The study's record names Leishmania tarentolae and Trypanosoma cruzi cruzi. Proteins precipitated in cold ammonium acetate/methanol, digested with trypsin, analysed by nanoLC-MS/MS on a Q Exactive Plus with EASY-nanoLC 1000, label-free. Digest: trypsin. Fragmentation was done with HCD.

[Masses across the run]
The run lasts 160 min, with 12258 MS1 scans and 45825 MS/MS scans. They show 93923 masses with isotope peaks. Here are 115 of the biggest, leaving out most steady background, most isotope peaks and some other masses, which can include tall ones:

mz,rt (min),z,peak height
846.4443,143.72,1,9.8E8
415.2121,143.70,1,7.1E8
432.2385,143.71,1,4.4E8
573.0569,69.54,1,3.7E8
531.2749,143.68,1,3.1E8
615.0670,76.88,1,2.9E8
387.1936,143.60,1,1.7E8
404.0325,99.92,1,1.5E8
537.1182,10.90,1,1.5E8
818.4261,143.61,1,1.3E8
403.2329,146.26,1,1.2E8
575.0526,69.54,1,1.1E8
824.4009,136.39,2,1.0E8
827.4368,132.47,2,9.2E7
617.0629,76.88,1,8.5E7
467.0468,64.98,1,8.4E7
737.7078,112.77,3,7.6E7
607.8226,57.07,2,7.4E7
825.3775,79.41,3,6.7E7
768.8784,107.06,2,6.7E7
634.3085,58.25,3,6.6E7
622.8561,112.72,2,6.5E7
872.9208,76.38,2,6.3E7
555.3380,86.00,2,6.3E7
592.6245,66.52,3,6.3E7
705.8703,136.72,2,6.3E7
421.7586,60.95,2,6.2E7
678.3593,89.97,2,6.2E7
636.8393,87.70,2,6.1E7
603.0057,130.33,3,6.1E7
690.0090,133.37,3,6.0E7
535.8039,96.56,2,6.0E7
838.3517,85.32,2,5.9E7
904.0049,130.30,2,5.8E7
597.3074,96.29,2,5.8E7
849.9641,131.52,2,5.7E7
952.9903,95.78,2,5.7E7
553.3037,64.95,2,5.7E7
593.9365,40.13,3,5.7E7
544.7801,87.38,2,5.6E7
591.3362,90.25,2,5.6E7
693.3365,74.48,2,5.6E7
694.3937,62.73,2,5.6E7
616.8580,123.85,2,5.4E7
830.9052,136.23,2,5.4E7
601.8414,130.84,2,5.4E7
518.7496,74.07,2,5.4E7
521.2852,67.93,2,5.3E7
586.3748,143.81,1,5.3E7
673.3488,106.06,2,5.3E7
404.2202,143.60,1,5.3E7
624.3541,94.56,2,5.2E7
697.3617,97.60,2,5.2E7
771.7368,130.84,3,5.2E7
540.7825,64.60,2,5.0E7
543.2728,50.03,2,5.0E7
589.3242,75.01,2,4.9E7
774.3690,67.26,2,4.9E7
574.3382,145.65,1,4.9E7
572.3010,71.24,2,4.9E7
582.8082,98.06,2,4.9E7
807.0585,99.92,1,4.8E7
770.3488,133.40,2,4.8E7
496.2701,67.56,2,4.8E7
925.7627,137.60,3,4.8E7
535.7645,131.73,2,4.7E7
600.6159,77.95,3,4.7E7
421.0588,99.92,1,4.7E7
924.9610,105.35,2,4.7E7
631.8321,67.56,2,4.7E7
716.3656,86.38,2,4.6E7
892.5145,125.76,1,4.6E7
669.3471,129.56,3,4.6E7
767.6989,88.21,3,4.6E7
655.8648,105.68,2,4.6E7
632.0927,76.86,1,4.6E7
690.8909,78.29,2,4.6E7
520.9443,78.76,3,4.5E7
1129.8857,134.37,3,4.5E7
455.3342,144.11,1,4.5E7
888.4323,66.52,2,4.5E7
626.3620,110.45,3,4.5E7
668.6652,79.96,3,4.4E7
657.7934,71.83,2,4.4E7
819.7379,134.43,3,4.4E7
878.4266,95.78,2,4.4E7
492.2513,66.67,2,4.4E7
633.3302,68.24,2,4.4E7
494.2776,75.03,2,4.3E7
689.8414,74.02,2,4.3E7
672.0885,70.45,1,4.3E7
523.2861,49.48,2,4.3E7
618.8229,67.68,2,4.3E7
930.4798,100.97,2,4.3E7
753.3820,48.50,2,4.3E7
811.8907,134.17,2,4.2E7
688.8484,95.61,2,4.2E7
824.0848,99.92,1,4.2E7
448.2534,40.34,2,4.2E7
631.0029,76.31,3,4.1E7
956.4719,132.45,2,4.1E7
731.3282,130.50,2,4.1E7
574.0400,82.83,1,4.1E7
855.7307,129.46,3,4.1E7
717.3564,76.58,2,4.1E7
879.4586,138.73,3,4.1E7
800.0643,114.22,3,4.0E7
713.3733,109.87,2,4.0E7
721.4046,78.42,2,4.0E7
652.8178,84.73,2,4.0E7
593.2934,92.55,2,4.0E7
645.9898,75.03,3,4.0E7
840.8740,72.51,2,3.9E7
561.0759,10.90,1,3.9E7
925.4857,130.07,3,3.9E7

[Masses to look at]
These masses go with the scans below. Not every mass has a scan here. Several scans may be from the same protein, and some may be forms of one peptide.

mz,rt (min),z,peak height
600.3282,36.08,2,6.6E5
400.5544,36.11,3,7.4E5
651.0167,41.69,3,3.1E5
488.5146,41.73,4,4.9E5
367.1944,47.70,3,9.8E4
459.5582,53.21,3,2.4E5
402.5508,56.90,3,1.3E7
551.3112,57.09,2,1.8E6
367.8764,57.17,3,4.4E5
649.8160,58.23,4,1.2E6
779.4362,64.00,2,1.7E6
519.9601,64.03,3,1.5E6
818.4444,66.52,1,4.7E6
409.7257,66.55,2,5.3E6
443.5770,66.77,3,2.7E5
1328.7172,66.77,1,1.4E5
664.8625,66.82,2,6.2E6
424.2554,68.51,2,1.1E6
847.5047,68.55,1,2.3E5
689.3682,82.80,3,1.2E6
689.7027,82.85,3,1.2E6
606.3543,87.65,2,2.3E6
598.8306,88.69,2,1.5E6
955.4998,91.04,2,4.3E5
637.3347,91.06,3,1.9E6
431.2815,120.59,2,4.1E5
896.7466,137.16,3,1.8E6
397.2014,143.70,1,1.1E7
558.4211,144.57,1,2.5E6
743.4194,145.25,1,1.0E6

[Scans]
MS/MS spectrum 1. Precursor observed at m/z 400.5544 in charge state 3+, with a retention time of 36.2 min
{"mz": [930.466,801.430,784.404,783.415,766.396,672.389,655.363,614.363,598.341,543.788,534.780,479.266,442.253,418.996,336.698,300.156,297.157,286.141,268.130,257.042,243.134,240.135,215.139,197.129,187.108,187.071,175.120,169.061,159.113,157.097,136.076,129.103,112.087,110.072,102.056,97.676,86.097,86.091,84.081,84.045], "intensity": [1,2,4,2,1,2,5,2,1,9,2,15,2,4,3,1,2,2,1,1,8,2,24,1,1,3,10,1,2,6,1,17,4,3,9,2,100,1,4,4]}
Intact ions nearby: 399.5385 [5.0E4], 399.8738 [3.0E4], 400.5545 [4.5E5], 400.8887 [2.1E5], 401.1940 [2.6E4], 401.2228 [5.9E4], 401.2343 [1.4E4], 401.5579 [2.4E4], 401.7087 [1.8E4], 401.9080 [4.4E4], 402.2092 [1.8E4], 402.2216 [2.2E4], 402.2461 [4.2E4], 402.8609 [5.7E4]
Candidate: IEGVEGGVQRR - 99%
From: Uncharacterized protein (LtaPh_0501300, A0A640K9F6)
Identified fragments:
175.120,y(1)
672.389,y(6)
336.698,y(6)(2+)
801.430,y(7)
479.266,y(9)(2+)
543.788,y(10)(2+)
243.134,b(2)
300.156,b(3)
442.253,y(3)-17
598.341,y(5)-17
655.363,y(6)-17
783.415,y(7)-18
784.404,y(7)-17
534.780,y(10)-18(2+)
215.139,a(2)
129.103,internal GV-28
157.097,internal GV
169.061,internal EG-18
187.071,internal EG
268.130,internal EGV-18
286.141,internal EGV
84.045,imm E-18
86.097,imm L/I
102.056,imm E
112.087,imm R-17

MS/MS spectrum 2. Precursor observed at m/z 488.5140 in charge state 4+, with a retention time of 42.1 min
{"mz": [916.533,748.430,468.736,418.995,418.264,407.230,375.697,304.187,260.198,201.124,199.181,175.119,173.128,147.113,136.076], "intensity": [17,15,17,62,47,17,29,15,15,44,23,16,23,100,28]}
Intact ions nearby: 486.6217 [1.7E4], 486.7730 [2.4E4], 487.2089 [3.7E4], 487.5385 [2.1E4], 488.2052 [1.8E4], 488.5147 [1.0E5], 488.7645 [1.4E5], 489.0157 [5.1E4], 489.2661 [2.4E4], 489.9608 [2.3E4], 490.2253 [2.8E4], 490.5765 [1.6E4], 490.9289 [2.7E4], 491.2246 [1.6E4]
Candidate: LLRDHDEGVAANNKGTIK - 90%
From: Uncharacterized protein (LtaPh_0501300, A0A640K9F6)
Identified fragments:
147.113,y(1)
260.198,y(2)
418.264,y(4)
916.533,y(9)
375.697,b(6)(2+)
468.736,b(8)(2+)
201.124,y(4)-17(2+)
199.181,a(2)

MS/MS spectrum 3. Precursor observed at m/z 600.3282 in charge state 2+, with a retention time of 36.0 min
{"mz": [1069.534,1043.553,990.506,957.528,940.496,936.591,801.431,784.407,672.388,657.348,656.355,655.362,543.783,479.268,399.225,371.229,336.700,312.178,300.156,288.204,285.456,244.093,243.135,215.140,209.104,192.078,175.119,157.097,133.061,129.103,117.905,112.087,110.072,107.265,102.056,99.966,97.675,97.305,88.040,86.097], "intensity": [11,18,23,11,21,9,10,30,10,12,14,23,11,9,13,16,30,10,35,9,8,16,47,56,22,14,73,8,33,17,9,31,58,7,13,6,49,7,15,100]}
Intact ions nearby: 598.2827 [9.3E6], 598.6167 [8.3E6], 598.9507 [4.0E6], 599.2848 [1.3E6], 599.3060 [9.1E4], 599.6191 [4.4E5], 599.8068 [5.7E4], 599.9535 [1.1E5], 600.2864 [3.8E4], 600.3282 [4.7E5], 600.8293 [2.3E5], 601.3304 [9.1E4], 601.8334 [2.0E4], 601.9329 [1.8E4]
Same neutral mass as scan 1, in a different charge state and at about the same time. Recurring here: scan 1's b(2), b(3), y(1), y(6), y(6)(2+), y(7), y(9)(2+) and y(10)(2+).
Candidate: IEGVEGGVQRR - 99%
From: Uncharacterized protein (LtaPh_0501300, A0A640K9F6)
Identified fragments:
175.119,y(1)
672.388,y(6)
336.700,y(6)(2+)
801.431,y(7)
957.528,y(9)
479.268,y(9)(2+)
543.783,y(10)(2+)
243.135,b(2)
300.156,b(3)
399.225,b(4)
655.362,y(6)-17
784.407,y(7)-17
940.496,y(9)-17
1069.534,y(10)-17
215.140,a(2)
371.229,a(4)
129.103,internal GV-28
157.097,internal GV
244.093,internal EGG
86.097,imm L/I
102.056,imm E
112.087,imm R-17

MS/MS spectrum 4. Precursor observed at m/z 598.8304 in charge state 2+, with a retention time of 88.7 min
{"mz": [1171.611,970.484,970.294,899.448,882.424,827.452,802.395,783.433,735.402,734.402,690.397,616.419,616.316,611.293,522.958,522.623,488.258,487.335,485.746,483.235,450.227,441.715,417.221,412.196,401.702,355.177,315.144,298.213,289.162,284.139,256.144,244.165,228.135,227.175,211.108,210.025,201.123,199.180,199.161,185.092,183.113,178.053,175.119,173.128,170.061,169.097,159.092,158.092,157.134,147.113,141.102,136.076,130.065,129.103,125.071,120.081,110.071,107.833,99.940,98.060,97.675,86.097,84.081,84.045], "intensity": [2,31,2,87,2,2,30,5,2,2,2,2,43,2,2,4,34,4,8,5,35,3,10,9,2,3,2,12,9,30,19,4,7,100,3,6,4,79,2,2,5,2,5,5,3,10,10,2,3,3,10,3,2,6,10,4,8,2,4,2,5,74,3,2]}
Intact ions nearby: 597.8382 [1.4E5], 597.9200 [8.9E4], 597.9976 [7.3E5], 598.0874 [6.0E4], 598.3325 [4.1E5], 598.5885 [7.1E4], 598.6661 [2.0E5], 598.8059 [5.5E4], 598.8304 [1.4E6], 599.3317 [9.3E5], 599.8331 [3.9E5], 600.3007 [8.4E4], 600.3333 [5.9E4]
Candidate: LLAPWQAQGGR - 99%
From: Uncharacterized protein (LtaPh_0501300, A0A640K9F6)
Identified fragments:
175.119,y(1)
289.162,y(3)
417.221,y(4)
488.258,y(5)
616.316,y(6)
802.395,y(7)
401.702,y(7)(2+)
899.448,y(8)
450.227,y(8)(2+)
970.484,y(9)
485.746,y(9)(2+)
227.175,b(2)
298.213,b(3)
158.092,y(1)-17
882.424,y(8)-17
441.715,y(8)-17(2+)
199.180,a(2)
141.102,internal AP-28
169.097,internal AP
256.144,internal PW-28
284.139,internal PW
315.144,internal WQ
355.177,internal APW
412.196,internal PWQ
483.235,internal APWQ
611.293,internal PWQAQ
84.045,imm Q-17
86.097,imm L/I
159.092,imm W

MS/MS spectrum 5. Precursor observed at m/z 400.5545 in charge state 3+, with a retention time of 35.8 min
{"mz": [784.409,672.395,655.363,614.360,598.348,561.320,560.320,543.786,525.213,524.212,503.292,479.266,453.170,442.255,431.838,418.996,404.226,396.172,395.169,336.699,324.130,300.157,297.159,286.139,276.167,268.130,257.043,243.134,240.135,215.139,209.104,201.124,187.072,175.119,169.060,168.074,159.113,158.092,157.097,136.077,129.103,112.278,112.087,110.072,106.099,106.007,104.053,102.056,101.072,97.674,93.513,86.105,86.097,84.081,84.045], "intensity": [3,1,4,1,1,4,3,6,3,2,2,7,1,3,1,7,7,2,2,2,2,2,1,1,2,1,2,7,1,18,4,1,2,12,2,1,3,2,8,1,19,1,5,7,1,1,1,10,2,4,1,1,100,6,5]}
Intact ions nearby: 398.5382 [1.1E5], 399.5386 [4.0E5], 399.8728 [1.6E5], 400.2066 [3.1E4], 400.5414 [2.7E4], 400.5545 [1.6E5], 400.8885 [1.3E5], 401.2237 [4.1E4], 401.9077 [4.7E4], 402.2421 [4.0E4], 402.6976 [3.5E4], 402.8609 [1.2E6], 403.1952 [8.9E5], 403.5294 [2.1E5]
Same neutral mass as scan 3, in a different charge state and at about the same time. Recurring here: that scan's b(2), b(3), y(1), y(6), y(6)(2+), y(9)(2+) and y(10)(2+).
Candidate: IEGVEGGVQRR - 99%
From: Uncharacterized protein (LtaPh_0501300, A0A640K9F6)
Identified fragments:
175.119,y(1)
672.395,y(6)
336.699,y(6)(2+)
479.266,y(9)(2+)
543.786,y(10)(2+)
243.134,b(2)
300.157,b(3)
158.092,y(1)-17
442.255,y(3)-17
598.348,y(5)-17
655.363,y(6)-17
784.409,y(7)-17
215.139,a(2)
129.103,internal GV-28
157.097,internal GV
169.060,internal EG-18
187.072,internal EG
268.130,internal EGV-18
286.139,internal EGV
84.045,imm E-18
86.097,imm L/I
101.072,imm Q
102.056,imm E
112.087,imm R-17
Looks chimeric with: AHDAELGVQTR (3+, m/z 399.54): b(2) 209.104, y(2) 276.167, b(3) 324.130, b(4) 395.169, y(3) 404.226, y(4) 503.292, b(5) 524.212, y(5) 560.320

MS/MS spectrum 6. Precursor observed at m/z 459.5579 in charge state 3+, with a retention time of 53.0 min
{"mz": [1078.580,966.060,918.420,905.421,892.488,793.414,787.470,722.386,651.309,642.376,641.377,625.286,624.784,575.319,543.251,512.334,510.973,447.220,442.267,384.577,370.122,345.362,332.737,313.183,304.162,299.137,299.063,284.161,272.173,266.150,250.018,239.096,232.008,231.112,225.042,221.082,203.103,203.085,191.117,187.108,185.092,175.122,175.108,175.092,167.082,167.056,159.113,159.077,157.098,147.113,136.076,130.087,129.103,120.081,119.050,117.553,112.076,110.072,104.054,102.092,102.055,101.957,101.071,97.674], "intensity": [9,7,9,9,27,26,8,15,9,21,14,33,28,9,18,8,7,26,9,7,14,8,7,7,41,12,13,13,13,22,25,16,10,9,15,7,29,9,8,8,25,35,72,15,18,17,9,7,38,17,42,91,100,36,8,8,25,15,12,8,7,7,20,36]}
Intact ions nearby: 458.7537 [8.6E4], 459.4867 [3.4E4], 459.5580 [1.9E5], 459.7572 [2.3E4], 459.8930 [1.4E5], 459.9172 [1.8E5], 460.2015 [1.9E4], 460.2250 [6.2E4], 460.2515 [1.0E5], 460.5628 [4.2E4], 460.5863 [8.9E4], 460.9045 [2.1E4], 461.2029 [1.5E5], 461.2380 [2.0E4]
Candidate: KYYRDFAEER - 98%
From: Uncharacterized protein (LtaPh_0501300, A0A640K9F6)
Identified fragments:
175.122,y(1)
304.162,y(2)
651.309,y(5)
543.251,y(8)(2+)
624.784,y(9)(2+)
905.421,y(7)-17
102.055,imm E
120.081,imm F
136.076,imm Y
625.286,y(9)(2+) M+1
Looks chimeric with: TTPSVVAFKGNEK (3+, m/z 459.92): y(1) 147.113, b(2) 203.103, y(4) 447.220, y(6) 722.386, y(7) 793.414, y(8) 892.488

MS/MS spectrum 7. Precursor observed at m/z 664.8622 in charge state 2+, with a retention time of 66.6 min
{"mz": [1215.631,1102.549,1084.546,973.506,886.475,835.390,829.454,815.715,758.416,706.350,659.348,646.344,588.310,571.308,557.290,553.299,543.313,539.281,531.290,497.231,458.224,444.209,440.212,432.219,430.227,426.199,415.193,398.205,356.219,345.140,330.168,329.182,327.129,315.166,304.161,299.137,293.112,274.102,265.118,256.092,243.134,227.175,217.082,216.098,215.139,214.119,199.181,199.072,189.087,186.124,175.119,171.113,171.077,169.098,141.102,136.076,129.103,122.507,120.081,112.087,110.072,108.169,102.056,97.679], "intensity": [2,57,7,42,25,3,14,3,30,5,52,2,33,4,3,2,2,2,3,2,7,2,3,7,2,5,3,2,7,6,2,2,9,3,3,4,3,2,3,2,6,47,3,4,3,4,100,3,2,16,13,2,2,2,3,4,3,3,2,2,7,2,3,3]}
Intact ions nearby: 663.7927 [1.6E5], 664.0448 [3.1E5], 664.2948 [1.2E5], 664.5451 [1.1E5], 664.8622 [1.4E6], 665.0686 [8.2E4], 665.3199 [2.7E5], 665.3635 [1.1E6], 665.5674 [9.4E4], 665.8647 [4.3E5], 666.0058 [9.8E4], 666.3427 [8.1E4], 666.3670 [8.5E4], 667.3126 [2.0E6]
Candidate: LIESGAVAGVQER - 99%
From: Uncharacterized protein (LtaPh_0501300, A0A640K9F6)
Identified fragments:
175.119,y(1)
304.161,y(2)
432.219,y(3)
531.290,y(4)
588.310,y(5)
659.348,y(6)
758.416,y(7)
829.454,y(8)
886.475,y(9)
973.506,y(10)
1102.549,y(11)
1215.631,y(12)
227.175,b(2)
356.219,b(3)
571.308,b(6)
415.193,y(3)-17
1084.546,y(11)-18
553.299,b(6)-18
199.181,a(2)
543.313,a(6)
171.113,internal AV
189.087,internal ES-28
199.072,internal ES-18
215.139,internal IE-28
216.098,internal SGA
217.082,internal ES
243.134,internal IE
256.092,internal ESG-18
274.102,internal ESG
315.166,internal SGAV
330.168,internal IES
345.140,internal ESGA
102.056,imm E
112.087,imm R-17

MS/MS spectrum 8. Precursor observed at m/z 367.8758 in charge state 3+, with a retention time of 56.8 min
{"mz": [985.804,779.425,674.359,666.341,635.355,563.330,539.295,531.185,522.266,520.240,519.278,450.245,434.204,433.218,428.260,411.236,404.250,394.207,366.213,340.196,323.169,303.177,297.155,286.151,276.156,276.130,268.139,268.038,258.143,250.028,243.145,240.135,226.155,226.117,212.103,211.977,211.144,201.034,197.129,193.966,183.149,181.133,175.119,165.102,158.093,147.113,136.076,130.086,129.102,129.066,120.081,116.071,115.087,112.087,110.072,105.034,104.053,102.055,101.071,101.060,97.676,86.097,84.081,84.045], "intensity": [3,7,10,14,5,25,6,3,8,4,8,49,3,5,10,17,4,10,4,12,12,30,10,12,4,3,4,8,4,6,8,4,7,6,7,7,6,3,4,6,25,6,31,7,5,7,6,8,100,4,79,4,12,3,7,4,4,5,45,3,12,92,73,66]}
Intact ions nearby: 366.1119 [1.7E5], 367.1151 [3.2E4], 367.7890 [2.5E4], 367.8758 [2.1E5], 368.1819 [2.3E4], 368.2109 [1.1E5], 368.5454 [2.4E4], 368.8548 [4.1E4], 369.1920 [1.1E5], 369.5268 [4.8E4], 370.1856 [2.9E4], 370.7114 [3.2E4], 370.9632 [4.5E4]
Candidate: KNPAQLFQR - 99%
From: Uncharacterized protein (LtaPh_0501300, A0A640K9F6)
Identified fragments:
175.119,y(1)
303.177,y(2)
450.245,y(3)
563.330,y(4)
243.145,b(2)
340.196,b(3)
411.236,b(4)
539.295,b(5)
158.093,y(1)-17
286.151,y(2)-17
433.218,y(3)-17
674.359,y(5)-17
226.117,b(2)-17
323.169,b(3)-17
394.207,b(4)-17
522.266,b(5)-17
635.355,b(6)-17
212.103,internal NP
297.155,internal PAQ
84.045,imm Q-17
84.081,imm K-17
86.097,imm L/I
101.071,imm Q
112.087,imm R-17
120.081,imm F

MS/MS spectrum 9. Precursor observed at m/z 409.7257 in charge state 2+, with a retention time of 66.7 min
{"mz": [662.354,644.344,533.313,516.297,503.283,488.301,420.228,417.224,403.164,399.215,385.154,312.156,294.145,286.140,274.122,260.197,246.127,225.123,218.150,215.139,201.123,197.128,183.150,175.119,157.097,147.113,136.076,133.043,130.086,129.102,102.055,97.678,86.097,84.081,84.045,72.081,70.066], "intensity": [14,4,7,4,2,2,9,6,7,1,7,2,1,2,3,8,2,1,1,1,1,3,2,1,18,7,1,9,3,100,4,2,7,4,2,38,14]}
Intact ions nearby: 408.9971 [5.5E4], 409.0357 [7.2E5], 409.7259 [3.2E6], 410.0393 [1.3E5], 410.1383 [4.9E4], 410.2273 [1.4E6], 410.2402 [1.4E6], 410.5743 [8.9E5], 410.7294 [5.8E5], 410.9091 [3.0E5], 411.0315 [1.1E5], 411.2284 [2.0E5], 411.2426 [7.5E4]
Candidate: GVELC[Carbamidomethyl]LK - 99%
From: Pyruvate dehydrogenase E1 component subunit beta (C3747_20g79, A0A2V2XA32, Trypanosoma cruzi)
Identified fragments:
147.113,y(1)
260.197,y(2)
420.228,y(3)
533.313,y(4)
662.354,y(5)
157.097,b(2)
286.140,b(3)
130.086,y(1)-17
644.344,y(5)-18
129.102,a(2)
246.127,internal LC[Carbamidomethyl]-28
274.122,internal LC[Carbamidomethyl]
385.154,internal ELC[Carbamidomethyl]-18
403.164,internal ELC[Carbamidomethyl]
72.081,imm V
84.045,imm E-18
84.081,imm K-17
86.097,imm L/I
102.055,imm E
133.043,imm C(cam)

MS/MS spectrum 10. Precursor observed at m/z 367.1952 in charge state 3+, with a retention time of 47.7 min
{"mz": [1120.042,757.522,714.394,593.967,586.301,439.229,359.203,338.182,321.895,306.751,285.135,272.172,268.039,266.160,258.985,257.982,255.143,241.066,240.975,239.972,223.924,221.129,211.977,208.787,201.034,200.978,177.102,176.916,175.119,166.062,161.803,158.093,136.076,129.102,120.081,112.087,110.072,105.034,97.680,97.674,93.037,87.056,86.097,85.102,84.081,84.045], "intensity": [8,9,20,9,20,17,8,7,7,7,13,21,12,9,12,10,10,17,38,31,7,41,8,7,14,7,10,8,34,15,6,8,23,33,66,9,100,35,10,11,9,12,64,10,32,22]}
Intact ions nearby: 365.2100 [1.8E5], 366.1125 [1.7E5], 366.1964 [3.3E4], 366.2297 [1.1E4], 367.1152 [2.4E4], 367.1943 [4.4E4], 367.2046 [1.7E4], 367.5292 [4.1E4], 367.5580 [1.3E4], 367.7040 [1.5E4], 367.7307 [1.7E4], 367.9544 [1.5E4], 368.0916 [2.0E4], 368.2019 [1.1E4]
Candidate: TFHKFTYR - 90%
From: 40S ribosomal protein S15, putative (LtaPh_2204551, A0A640KHK6)
Identified fragments:
175.119,y(1)
338.182,y(2)
439.229,y(3)
586.301,y(4)
714.394,y(5)
158.093,y(1)-17
285.135,y(4)-17(2+)
221.129,a(2)
84.081,imm K-17
110.072,imm H
112.087,imm R-17
120.081,imm F
136.076,imm Y

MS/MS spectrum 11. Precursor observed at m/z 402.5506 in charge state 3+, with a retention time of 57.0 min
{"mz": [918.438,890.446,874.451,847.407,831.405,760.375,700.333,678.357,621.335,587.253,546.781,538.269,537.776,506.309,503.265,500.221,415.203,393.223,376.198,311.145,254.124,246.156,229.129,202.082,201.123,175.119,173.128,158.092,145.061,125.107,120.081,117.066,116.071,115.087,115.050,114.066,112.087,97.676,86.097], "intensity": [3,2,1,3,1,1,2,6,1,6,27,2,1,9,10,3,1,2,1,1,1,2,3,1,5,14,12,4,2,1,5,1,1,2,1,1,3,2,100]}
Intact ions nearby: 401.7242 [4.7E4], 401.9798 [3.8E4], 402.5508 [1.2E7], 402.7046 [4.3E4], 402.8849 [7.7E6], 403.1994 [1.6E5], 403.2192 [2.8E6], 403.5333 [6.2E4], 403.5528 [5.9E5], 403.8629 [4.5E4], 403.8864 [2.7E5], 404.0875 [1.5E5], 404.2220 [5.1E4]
Candidate: unknown

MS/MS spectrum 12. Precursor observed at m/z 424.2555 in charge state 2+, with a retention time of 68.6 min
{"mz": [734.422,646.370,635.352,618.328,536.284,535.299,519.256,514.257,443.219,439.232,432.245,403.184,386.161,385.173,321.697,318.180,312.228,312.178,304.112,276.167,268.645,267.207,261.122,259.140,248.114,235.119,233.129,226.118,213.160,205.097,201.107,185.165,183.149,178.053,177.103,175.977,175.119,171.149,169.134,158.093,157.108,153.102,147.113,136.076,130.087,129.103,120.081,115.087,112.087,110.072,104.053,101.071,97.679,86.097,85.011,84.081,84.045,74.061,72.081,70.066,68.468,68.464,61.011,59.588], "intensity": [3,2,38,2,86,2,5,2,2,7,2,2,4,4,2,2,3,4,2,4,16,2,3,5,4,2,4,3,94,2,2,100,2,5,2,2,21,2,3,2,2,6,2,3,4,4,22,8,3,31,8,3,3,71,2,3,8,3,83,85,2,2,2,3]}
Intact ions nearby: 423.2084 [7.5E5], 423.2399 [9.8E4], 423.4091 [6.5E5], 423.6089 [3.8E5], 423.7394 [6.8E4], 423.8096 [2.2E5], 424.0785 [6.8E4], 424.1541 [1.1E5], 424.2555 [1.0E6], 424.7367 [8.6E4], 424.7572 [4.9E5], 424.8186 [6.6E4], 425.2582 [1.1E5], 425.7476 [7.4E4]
Candidate: LVVPYTR - 99%
From: Uncharacterized protein (LtaPh_0501300, A0A640K9F6)
Identified fragments:
175.119,y(1)
276.167,y(2)
439.232,y(3)
536.284,y(4)
268.645,y(4)(2+)
635.352,y(5)
318.180,y(5)(2+)
734.422,y(6)
213.160,b(2)
312.228,b(3)
157.108,y(1)-18
158.093,y(1)-17
259.140,y(2)-17
519.256,y(4)-17
618.328,y(5)-17
185.165,a(2)
233.129,internal PY-28
261.122,internal PY
70.066,imm P
72.081,imm V
74.061,imm T
86.097,imm L/I
112.087,imm R-17
136.076,imm Y

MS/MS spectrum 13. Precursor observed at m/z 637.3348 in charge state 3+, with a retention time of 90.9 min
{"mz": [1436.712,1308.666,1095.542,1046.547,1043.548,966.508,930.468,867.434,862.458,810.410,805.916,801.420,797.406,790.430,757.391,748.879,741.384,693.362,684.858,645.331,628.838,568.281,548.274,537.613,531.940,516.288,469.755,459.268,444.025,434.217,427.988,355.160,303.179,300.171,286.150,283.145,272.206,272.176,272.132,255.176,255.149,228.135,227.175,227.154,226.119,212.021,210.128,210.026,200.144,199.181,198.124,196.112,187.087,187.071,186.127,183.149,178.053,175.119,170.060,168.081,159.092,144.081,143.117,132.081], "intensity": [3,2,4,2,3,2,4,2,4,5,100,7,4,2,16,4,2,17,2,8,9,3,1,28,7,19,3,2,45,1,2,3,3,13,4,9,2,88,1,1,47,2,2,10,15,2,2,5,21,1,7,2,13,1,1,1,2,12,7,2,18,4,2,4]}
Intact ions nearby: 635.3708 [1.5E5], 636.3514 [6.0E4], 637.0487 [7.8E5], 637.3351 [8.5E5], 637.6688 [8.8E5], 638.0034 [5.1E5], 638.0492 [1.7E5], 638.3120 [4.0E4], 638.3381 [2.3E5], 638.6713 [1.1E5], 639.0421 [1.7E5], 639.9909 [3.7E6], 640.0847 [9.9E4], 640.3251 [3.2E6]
Candidate: WLPQEGRIEGVEGGVQR - 99%
From: Uncharacterized protein (LtaPh_0501300, A0A640K9F6)
Identified fragments:
175.119,y(1)
303.179,y(2)
459.268,y(4)
516.288,y(5)
645.331,y(6)
801.420,y(8)
930.468,y(9)
1043.548,y(10)
628.838,y(12)(2+)
693.362,y(13)(2+)
757.391,y(14)(2+)
805.916,y(15)(2+)
537.613,y(15)(3+)
862.458,y(16)(2+)
300.171,b(2)
286.150,y(2)-17
748.879,y(14)-17(2+)
797.406,y(15)-17(2+)
272.176,a(2)
187.071,internal EG
198.124,internal PQ-28
226.119,internal PQ
228.135,internal VQ
355.160,internal PQE
568.281,internal PQEGR
159.092,imm W

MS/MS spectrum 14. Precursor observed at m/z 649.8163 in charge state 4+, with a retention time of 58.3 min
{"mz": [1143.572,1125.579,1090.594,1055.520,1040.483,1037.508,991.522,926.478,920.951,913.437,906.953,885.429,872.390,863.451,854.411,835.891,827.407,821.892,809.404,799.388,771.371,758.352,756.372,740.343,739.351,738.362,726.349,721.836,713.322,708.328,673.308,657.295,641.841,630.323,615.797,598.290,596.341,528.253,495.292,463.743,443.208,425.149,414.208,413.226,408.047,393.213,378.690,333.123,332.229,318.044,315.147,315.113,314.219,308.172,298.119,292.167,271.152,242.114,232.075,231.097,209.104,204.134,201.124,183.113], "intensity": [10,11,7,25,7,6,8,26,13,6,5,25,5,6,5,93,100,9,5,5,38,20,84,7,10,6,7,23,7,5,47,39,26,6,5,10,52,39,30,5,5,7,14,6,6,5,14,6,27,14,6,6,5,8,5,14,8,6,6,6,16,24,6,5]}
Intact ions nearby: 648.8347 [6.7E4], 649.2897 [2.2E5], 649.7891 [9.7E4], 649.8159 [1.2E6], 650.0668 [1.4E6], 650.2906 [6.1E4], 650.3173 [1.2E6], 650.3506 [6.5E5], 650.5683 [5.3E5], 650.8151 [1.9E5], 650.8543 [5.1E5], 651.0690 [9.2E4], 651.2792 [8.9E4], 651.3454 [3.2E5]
Candidate: YIHDAGVLGEMQASDRYVRMER - 60% or other - 40%
From: Putative retrotransposon hot spot protein (RHS,) (C4B63_37g390, A0A2V2V7K3, Trypanosoma cruzi), if the peptide is right
Identified fragments:
771.371,y(12)(2+)
835.891,y(13)(2+)
920.951,y(15)(2+)
414.208,b(3)
657.295,b(6)
756.372,b(7)
378.690,b(7)(2+)
926.478,b(9)
463.743,b(9)(2+)
1055.520,b(10)
528.253,b(10)(2+)
991.522,y(7)-18
738.362,b(7)-18
1037.508,b(10)-18

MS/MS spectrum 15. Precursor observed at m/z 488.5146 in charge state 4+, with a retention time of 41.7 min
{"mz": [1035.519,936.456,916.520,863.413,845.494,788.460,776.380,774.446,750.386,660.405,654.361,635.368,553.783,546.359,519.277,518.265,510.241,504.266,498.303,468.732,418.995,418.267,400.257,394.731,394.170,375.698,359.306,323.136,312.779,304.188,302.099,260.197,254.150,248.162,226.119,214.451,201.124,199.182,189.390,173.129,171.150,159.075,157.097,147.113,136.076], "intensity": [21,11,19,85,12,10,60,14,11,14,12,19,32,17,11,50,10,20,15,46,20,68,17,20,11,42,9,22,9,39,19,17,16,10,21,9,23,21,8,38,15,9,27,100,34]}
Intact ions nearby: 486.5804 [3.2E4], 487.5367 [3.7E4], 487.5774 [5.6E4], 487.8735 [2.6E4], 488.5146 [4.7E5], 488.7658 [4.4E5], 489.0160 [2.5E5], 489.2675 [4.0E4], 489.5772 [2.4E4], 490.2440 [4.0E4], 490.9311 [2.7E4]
Same precursor as scan 2 and at about the same time. The peaks in common include that scan's b(6)(2+), b(8)(2+), y(1), y(2), y(4) and y(9).
Candidate: LLRDHDEGVAANNKGTIK - 99%
From: Uncharacterized protein (LtaPh_0501300, A0A640K9F6)
Identified fragments:
147.113,y(1)
260.197,y(2)
418.267,y(4)
546.359,y(5)
660.405,y(6)
774.446,y(7)
845.494,y(8)
916.520,y(9)
498.303,b(4)
635.368,b(5)
750.386,b(6)
375.698,b(6)(2+)
936.456,b(8)
468.732,b(8)(2+)
1035.519,b(9)
518.265,b(9)(2+)
553.783,b(10)(2+)
400.257,y(4)-18
201.124,y(4)-17(2+)
776.380,y(15)-17(2+)
199.182,a(2)
157.097,internal GV
159.075,internal GT
302.099,internal DEG

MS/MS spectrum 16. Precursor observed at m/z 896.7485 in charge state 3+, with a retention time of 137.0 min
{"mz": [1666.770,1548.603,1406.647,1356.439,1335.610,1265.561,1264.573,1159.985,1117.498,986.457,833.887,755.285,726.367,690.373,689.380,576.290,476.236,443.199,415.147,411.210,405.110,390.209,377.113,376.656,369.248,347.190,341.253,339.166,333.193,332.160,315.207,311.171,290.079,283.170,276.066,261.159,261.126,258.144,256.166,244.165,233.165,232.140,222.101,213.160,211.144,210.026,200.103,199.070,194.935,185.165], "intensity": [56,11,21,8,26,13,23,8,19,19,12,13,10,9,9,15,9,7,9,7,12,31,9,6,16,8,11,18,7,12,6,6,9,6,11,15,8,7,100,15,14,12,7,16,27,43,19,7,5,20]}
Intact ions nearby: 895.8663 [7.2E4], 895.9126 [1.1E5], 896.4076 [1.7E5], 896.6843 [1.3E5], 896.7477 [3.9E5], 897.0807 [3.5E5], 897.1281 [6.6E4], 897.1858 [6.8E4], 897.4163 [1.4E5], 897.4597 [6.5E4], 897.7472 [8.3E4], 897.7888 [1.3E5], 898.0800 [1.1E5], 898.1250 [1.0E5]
Candidate: GVVLFTDC[Carbamidomethyl]EPYAAFMMEHLEEAK via the M+1 peak - 99%
From: Uncharacterized protein (LtaPh_0501300, A0A640K9F6)
Identified fragments:
347.190,y(3)
476.236,y(4)
726.367,y(6)
986.457,y(8)
1117.498,y(9)
1264.573,y(10)
1335.610,y(11)
1406.647,y(12)
1666.770,y(14)
833.887,y(14)(2+)
1159.985,y(19)(2+)
256.166,b(3)
369.248,b(4)
341.253,a(4)
185.165,internal VL-28
213.160,internal VL
233.165,internal LF-28
261.126,internal PY
261.159,internal LF
276.066,internal DC[Carbamidomethyl]
290.079,internal C[Carbamidomethyl]E
332.160,internal PYA
377.113,internal TDC[Carbamidomethyl]
405.110,internal DC[Carbamidomethyl]E

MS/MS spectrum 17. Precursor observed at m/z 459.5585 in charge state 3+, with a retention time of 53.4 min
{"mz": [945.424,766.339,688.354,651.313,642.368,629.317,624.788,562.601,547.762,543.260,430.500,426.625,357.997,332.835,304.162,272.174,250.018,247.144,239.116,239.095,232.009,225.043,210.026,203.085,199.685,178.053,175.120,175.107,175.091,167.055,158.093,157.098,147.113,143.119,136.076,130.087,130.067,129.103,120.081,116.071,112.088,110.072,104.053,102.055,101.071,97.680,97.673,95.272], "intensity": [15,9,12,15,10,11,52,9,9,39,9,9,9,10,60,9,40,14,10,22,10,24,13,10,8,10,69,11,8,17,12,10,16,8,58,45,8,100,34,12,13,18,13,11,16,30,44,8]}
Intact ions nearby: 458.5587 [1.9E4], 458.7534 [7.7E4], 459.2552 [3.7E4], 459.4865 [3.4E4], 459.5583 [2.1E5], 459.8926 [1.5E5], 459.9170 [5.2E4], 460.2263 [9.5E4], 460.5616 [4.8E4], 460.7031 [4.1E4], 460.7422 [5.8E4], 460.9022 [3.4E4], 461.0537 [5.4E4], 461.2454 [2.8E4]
The same precursor as scan 6 and at about the same time. The peaks in common include scan 6's y(1), y(2), y(5), y(8)(2+) and y(9)(2+).
Candidate: KYYRDFAEER - 99%
From: Uncharacterized protein (LtaPh_0501300, A0A640K9F6)
Identified fragments:
175.120,y(1)
304.162,y(2)
651.313,y(5)
766.339,y(6)
543.260,y(8)(2+)
624.788,y(9)(2+)
158.093,y(1)-17
102.055,imm E
112.088,imm R-17
120.081,imm F
136.076,imm Y

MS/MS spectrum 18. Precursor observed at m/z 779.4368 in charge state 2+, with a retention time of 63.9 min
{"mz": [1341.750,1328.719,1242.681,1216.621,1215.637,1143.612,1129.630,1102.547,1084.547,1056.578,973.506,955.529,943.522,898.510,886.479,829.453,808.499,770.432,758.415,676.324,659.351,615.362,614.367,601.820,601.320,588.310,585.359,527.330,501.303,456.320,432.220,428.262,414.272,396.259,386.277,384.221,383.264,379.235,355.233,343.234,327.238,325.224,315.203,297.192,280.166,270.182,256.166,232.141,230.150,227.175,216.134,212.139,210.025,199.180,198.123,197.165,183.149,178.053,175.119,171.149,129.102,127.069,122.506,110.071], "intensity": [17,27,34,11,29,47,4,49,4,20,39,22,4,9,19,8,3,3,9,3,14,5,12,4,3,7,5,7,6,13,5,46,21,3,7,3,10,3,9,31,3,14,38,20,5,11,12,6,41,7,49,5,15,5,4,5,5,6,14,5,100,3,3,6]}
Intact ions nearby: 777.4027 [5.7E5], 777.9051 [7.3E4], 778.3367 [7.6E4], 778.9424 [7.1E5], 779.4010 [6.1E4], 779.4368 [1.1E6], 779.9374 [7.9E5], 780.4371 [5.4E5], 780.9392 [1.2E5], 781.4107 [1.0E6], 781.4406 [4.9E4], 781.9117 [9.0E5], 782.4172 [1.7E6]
Relative to scan 7, the neutral mass is about 229.15 Da heavier. The peaks in common include that scan's y(5), y(6), y(7), y(8), y(9), y(10), y(11) and y(12). Shifted by that mass: that scan's b(2) to 456.320 (b(4) here), b(3) to 585.359 (b(5) here).
Candidate: TKLIESGAVAGVQER - 99%
From: Uncharacterized protein (LtaPh_0501300, A0A640K9F6)
Identified fragments:
175.119,y(1)
432.220,y(3)
588.310,y(5)
659.351,y(6)
758.415,y(7)
829.453,y(8)
886.479,y(9)
973.506,y(10)
1102.547,y(11)
1215.637,y(12)
1328.719,y(13)
230.150,b(2)
343.234,b(3)
456.320,b(4)
585.359,b(5)
1084.547,y(11)-18
212.139,b(2)-18
325.224,b(3)-18
770.432,precursor-18(2+)

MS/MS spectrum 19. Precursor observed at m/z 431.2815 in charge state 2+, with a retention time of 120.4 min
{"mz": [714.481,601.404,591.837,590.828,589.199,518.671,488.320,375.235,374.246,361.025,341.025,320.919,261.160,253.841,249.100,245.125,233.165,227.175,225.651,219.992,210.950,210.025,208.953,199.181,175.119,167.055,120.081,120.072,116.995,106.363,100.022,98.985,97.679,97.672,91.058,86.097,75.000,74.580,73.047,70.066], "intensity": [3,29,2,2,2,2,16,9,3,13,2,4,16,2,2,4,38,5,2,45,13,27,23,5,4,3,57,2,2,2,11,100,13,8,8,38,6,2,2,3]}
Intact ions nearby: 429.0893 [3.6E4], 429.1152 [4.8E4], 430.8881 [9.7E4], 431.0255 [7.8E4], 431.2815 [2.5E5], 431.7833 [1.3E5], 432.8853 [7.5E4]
Candidate: unassigned

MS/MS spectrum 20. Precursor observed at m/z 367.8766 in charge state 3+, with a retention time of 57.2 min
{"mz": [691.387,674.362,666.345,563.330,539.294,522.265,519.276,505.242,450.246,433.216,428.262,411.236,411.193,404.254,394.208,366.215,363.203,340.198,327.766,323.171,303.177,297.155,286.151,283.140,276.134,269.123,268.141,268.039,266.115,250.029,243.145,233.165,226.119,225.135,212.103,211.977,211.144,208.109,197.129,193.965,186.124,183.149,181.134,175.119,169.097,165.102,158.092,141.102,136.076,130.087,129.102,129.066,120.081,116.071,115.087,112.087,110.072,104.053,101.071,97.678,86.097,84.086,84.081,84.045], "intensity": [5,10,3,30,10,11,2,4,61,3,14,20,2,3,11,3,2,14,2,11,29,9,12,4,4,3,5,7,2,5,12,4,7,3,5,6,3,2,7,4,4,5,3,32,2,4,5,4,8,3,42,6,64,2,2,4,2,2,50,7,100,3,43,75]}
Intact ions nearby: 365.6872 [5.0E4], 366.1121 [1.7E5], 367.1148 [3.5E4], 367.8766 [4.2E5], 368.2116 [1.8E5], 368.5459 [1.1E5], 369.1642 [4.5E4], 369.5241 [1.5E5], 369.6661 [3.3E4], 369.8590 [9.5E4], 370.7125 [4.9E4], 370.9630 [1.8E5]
The same precursor as scan 8 and at about the same time. Recurring here: scan 8's b(2), b(3), b(4), b(5), y(1), y(2), y(3) and y(4).
Candidate: KNPAQLFQR - 99%
From: Uncharacterized protein (LtaPh_0501300, A0A640K9F6)
Identified fragments:
175.119,y(1)
303.177,y(2)
450.246,y(3)
563.330,y(4)
691.387,y(5)
243.145,b(2)
340.198,b(3)
411.236,b(4)
539.294,b(5)
158.092,y(1)-17
286.151,y(2)-17
433.216,y(3)-17
674.362,y(5)-17
225.135,b(2)-18
226.119,b(2)-17
323.171,b(3)-17
394.208,b(4)-17
522.265,b(5)-17
141.102,internal PA-28
169.097,internal PA
212.103,internal NP
276.134,internal FQ
283.140,internal NPA
297.155,internal PAQ
84.045,imm Q-17
84.081,imm K-17
86.097,imm L/I
101.071,imm Q
112.087,imm R-17
120.081,imm F

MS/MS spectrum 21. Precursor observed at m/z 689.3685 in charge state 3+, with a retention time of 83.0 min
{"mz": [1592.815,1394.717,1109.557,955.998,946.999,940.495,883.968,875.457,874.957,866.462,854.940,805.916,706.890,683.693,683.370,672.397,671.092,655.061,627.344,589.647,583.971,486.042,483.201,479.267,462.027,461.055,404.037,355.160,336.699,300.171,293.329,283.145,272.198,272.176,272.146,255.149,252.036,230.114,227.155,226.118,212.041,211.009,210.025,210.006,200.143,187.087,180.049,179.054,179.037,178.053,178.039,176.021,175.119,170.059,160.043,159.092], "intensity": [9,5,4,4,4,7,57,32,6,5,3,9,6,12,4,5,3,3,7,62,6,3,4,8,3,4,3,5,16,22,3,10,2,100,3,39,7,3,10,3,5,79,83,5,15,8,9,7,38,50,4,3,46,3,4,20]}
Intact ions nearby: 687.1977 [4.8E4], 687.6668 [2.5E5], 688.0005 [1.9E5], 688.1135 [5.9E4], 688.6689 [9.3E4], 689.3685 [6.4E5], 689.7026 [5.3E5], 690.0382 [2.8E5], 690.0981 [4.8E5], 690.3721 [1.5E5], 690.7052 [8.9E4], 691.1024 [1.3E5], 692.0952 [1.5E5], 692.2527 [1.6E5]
Relative to scan 13, this peptide measures about 156.10 Da heavier. The peaks in common include that scan's b(2) and y(1). Shifted by that mass, divided by the ion's charge: that scan's y(5) to 672.397 (y(6) here), y(12)(2+) to 706.890 (y(13)(2+) here), y(15)(2+) to 883.968 (y(16)(2+) here), y(15)(3+) to 589.647 (y(16)(3+) here).
Candidate: WLPQEGRIEGVEGGVQRR - 90%
From: Uncharacterized protein (LtaPh_0501300, A0A640K9F6)
Identified fragments:
175.119,y(1)
672.397,y(6)
336.699,y(6)(2+)
479.267,y(9)(2+)
706.890,y(13)(2+)
883.968,y(16)(2+)
589.647,y(16)(3+)
627.344,y(17)(3+)
300.171,b(2)
1394.717,b(12)
874.957,y(16)-18(2+)
875.457,y(16)-17(2+)
272.176,a(2)
683.370,precursor-18(3+)
683.693,precursor-17(3+)
355.160,internal PQE
159.092,imm W

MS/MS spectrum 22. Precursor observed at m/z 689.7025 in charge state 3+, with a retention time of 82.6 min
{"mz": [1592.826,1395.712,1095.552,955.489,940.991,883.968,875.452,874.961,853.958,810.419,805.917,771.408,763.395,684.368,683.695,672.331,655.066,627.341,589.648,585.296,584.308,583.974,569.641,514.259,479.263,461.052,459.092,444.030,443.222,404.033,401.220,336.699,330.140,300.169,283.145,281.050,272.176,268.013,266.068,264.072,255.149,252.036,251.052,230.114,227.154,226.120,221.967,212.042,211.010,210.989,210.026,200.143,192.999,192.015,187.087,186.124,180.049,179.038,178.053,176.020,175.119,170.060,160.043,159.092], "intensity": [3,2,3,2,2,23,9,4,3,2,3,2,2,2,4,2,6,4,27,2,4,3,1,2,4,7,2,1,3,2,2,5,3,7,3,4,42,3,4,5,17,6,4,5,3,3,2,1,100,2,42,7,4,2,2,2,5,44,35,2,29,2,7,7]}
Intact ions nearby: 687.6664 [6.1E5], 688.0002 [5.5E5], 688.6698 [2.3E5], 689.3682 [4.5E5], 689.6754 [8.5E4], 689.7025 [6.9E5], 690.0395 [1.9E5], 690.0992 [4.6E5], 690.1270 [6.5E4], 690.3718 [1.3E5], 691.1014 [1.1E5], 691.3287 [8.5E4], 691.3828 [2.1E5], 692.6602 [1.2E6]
Candidate: WLPQEGRIEGVEGGVQRR via the M+1 peak - 90%
From: Uncharacterized protein (LtaPh_0501300, A0A640K9F6)
Identified fragments:
175.119,y(1)
336.699,y(6)(2+)
401.220,y(7)(2+)
479.263,y(9)(2+)
771.408,y(14)(2+)
883.968,y(16)(2+)
589.648,y(16)(3+)
627.341,y(17)(3+)
300.169,b(2)
874.961,y(16)-18(2+)
875.452,y(16)-17(2+)
272.176,a(2)
683.695,precursor-17(3+)
159.092,imm W

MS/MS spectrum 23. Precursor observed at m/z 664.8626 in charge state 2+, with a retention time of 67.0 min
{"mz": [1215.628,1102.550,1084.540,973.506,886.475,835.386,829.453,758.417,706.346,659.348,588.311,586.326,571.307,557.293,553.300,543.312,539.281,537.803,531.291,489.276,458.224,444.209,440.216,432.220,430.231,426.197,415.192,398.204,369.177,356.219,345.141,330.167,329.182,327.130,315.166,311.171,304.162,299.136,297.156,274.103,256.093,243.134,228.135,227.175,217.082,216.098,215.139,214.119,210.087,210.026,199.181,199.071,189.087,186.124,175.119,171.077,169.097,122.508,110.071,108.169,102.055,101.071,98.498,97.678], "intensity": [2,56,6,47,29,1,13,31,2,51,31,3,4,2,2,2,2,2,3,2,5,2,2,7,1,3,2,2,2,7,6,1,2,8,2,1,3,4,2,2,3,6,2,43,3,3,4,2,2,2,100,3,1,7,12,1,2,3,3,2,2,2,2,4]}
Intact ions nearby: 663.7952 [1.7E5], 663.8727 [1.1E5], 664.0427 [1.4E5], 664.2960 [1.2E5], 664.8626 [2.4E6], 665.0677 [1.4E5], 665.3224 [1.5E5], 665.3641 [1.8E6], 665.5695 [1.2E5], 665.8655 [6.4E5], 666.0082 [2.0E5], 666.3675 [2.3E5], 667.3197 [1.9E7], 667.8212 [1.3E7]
Same precursor as scan 7 and at about the same time. The peaks in common include scan 7's y(5), y(6), y(7), y(8), y(9), y(10), y(11) and y(12).
Candidate: LIESGAVAGVQER - 99%
From: Uncharacterized protein (LtaPh_0501300, A0A640K9F6)
Identified fragments:
175.119,y(1)
304.162,y(2)
432.220,y(3)
531.291,y(4)
588.311,y(5)
659.348,y(6)
758.417,y(7)
829.453,y(8)
886.475,y(9)
973.506,y(10)
1102.550,y(11)
1215.628,y(12)
227.175,b(2)
356.219,b(3)
571.307,b(6)
415.192,y(3)-17
1084.540,y(11)-18
553.300,b(6)-18
199.181,a(2)
543.312,a(6)
189.087,internal ES-28
199.071,internal ES-18
215.139,internal IE-28
216.098,internal SGA
217.082,internal ES
228.135,internal VQ
243.134,internal IE
256.093,internal ESG-18
274.103,internal ESG
315.166,internal SGAV
330.167,internal IES
345.141,internal ESGA
101.071,imm Q
102.055,imm E

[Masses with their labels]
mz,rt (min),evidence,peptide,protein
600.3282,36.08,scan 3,IEGVEGGVQRR,Uncharacterized protein (A0A640K9F6)
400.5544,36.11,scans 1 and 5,IEGVEGGVQRR,Uncharacterized protein (A0A640K9F6)
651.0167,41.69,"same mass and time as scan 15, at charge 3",LLRDHDEGVAANNKGTIK,Uncharacterized protein (A0A640K9F6)
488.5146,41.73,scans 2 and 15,LLRDHDEGVAANNKGTIK,Uncharacterized protein (A0A640K9F6)
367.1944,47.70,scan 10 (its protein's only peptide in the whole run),TFHKFTYR,"40S ribosomal protein S15, putative (A0A640KHK6) (rests on one peptide)"
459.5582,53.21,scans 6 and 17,KYYRDFAEER,Uncharacterized protein (A0A640K9F6)
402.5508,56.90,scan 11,unassigned,-
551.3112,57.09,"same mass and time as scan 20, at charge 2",KNPAQLFQR,Uncharacterized protein (A0A640K9F6)
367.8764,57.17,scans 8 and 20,KNPAQLFQR,Uncharacterized protein (A0A640K9F6)
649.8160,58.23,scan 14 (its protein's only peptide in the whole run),YIHDAGVLGEMQASDRYVRMER (uncertain),"Putative retrotransposon hot spot protein (RHS,) (A0A2V2V7K3), if the peptide is right (rests on one peptide)"
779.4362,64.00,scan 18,TKLIESGAVAGVQER,Uncharacterized protein (A0A640K9F6)
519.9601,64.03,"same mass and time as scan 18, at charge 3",TKLIESGAVAGVQER,Uncharacterized protein (A0A640K9F6)
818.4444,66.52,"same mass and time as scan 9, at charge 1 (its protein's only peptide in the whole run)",GVELC[Carbamidomethyl]LK,Pyruvate dehydrogenase E1 component subunit beta (A0A2V2XA32) (rests on one peptide)
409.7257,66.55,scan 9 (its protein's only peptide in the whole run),GVELC[Carbamidomethyl]LK,Pyruvate dehydrogenase E1 component subunit beta (A0A2V2XA32) (rests on one peptide)
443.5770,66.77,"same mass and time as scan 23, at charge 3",LIESGAVAGVQER,Uncharacterized protein (A0A640K9F6)
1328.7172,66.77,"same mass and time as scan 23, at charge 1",LIESGAVAGVQER,Uncharacterized protein (A0A640K9F6)
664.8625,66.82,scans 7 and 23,LIESGAVAGVQER,Uncharacterized protein (A0A640K9F6)
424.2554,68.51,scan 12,LVVPYTR,Uncharacterized protein (A0A640K9F6)
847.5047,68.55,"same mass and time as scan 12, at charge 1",LVVPYTR,Uncharacterized protein (A0A640K9F6)
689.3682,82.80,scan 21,WLPQEGRIEGVEGGVQRR,Uncharacterized protein (A0A640K9F6)
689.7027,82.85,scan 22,WLPQEGRIEGVEGGVQRR via the M+1 peak,Uncharacterized protein (A0A640K9F6)
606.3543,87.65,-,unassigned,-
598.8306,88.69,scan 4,LLAPWQAQGGR,Uncharacterized protein (A0A640K9F6)
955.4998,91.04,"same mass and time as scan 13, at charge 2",WLPQEGRIEGVEGGVQR,Uncharacterized protein (A0A640K9F6)
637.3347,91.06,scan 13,WLPQEGRIEGVEGGVQR,Uncharacterized protein (A0A640K9F6)
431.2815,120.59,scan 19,unassigned,-
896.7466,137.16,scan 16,GVVLFTDC[Carbamidomethyl]EPYAAFMMEHLEEAK via the M+1 peak,Uncharacterized protein (A0A640K9F6)
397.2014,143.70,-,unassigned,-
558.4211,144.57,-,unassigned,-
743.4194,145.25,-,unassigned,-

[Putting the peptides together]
- Scans 1, 2, 3, 4, 5, 6, 7, 8, 12, 13, 15, 16, 17, 18, 20, 21, 22 and 23: 11 peptides of Uncharacterized protein (LtaPh_0501300, A0A640K9F6). These scans cover residues 35-52, 87-112, 227-283 and 322-331 of its 338 residues.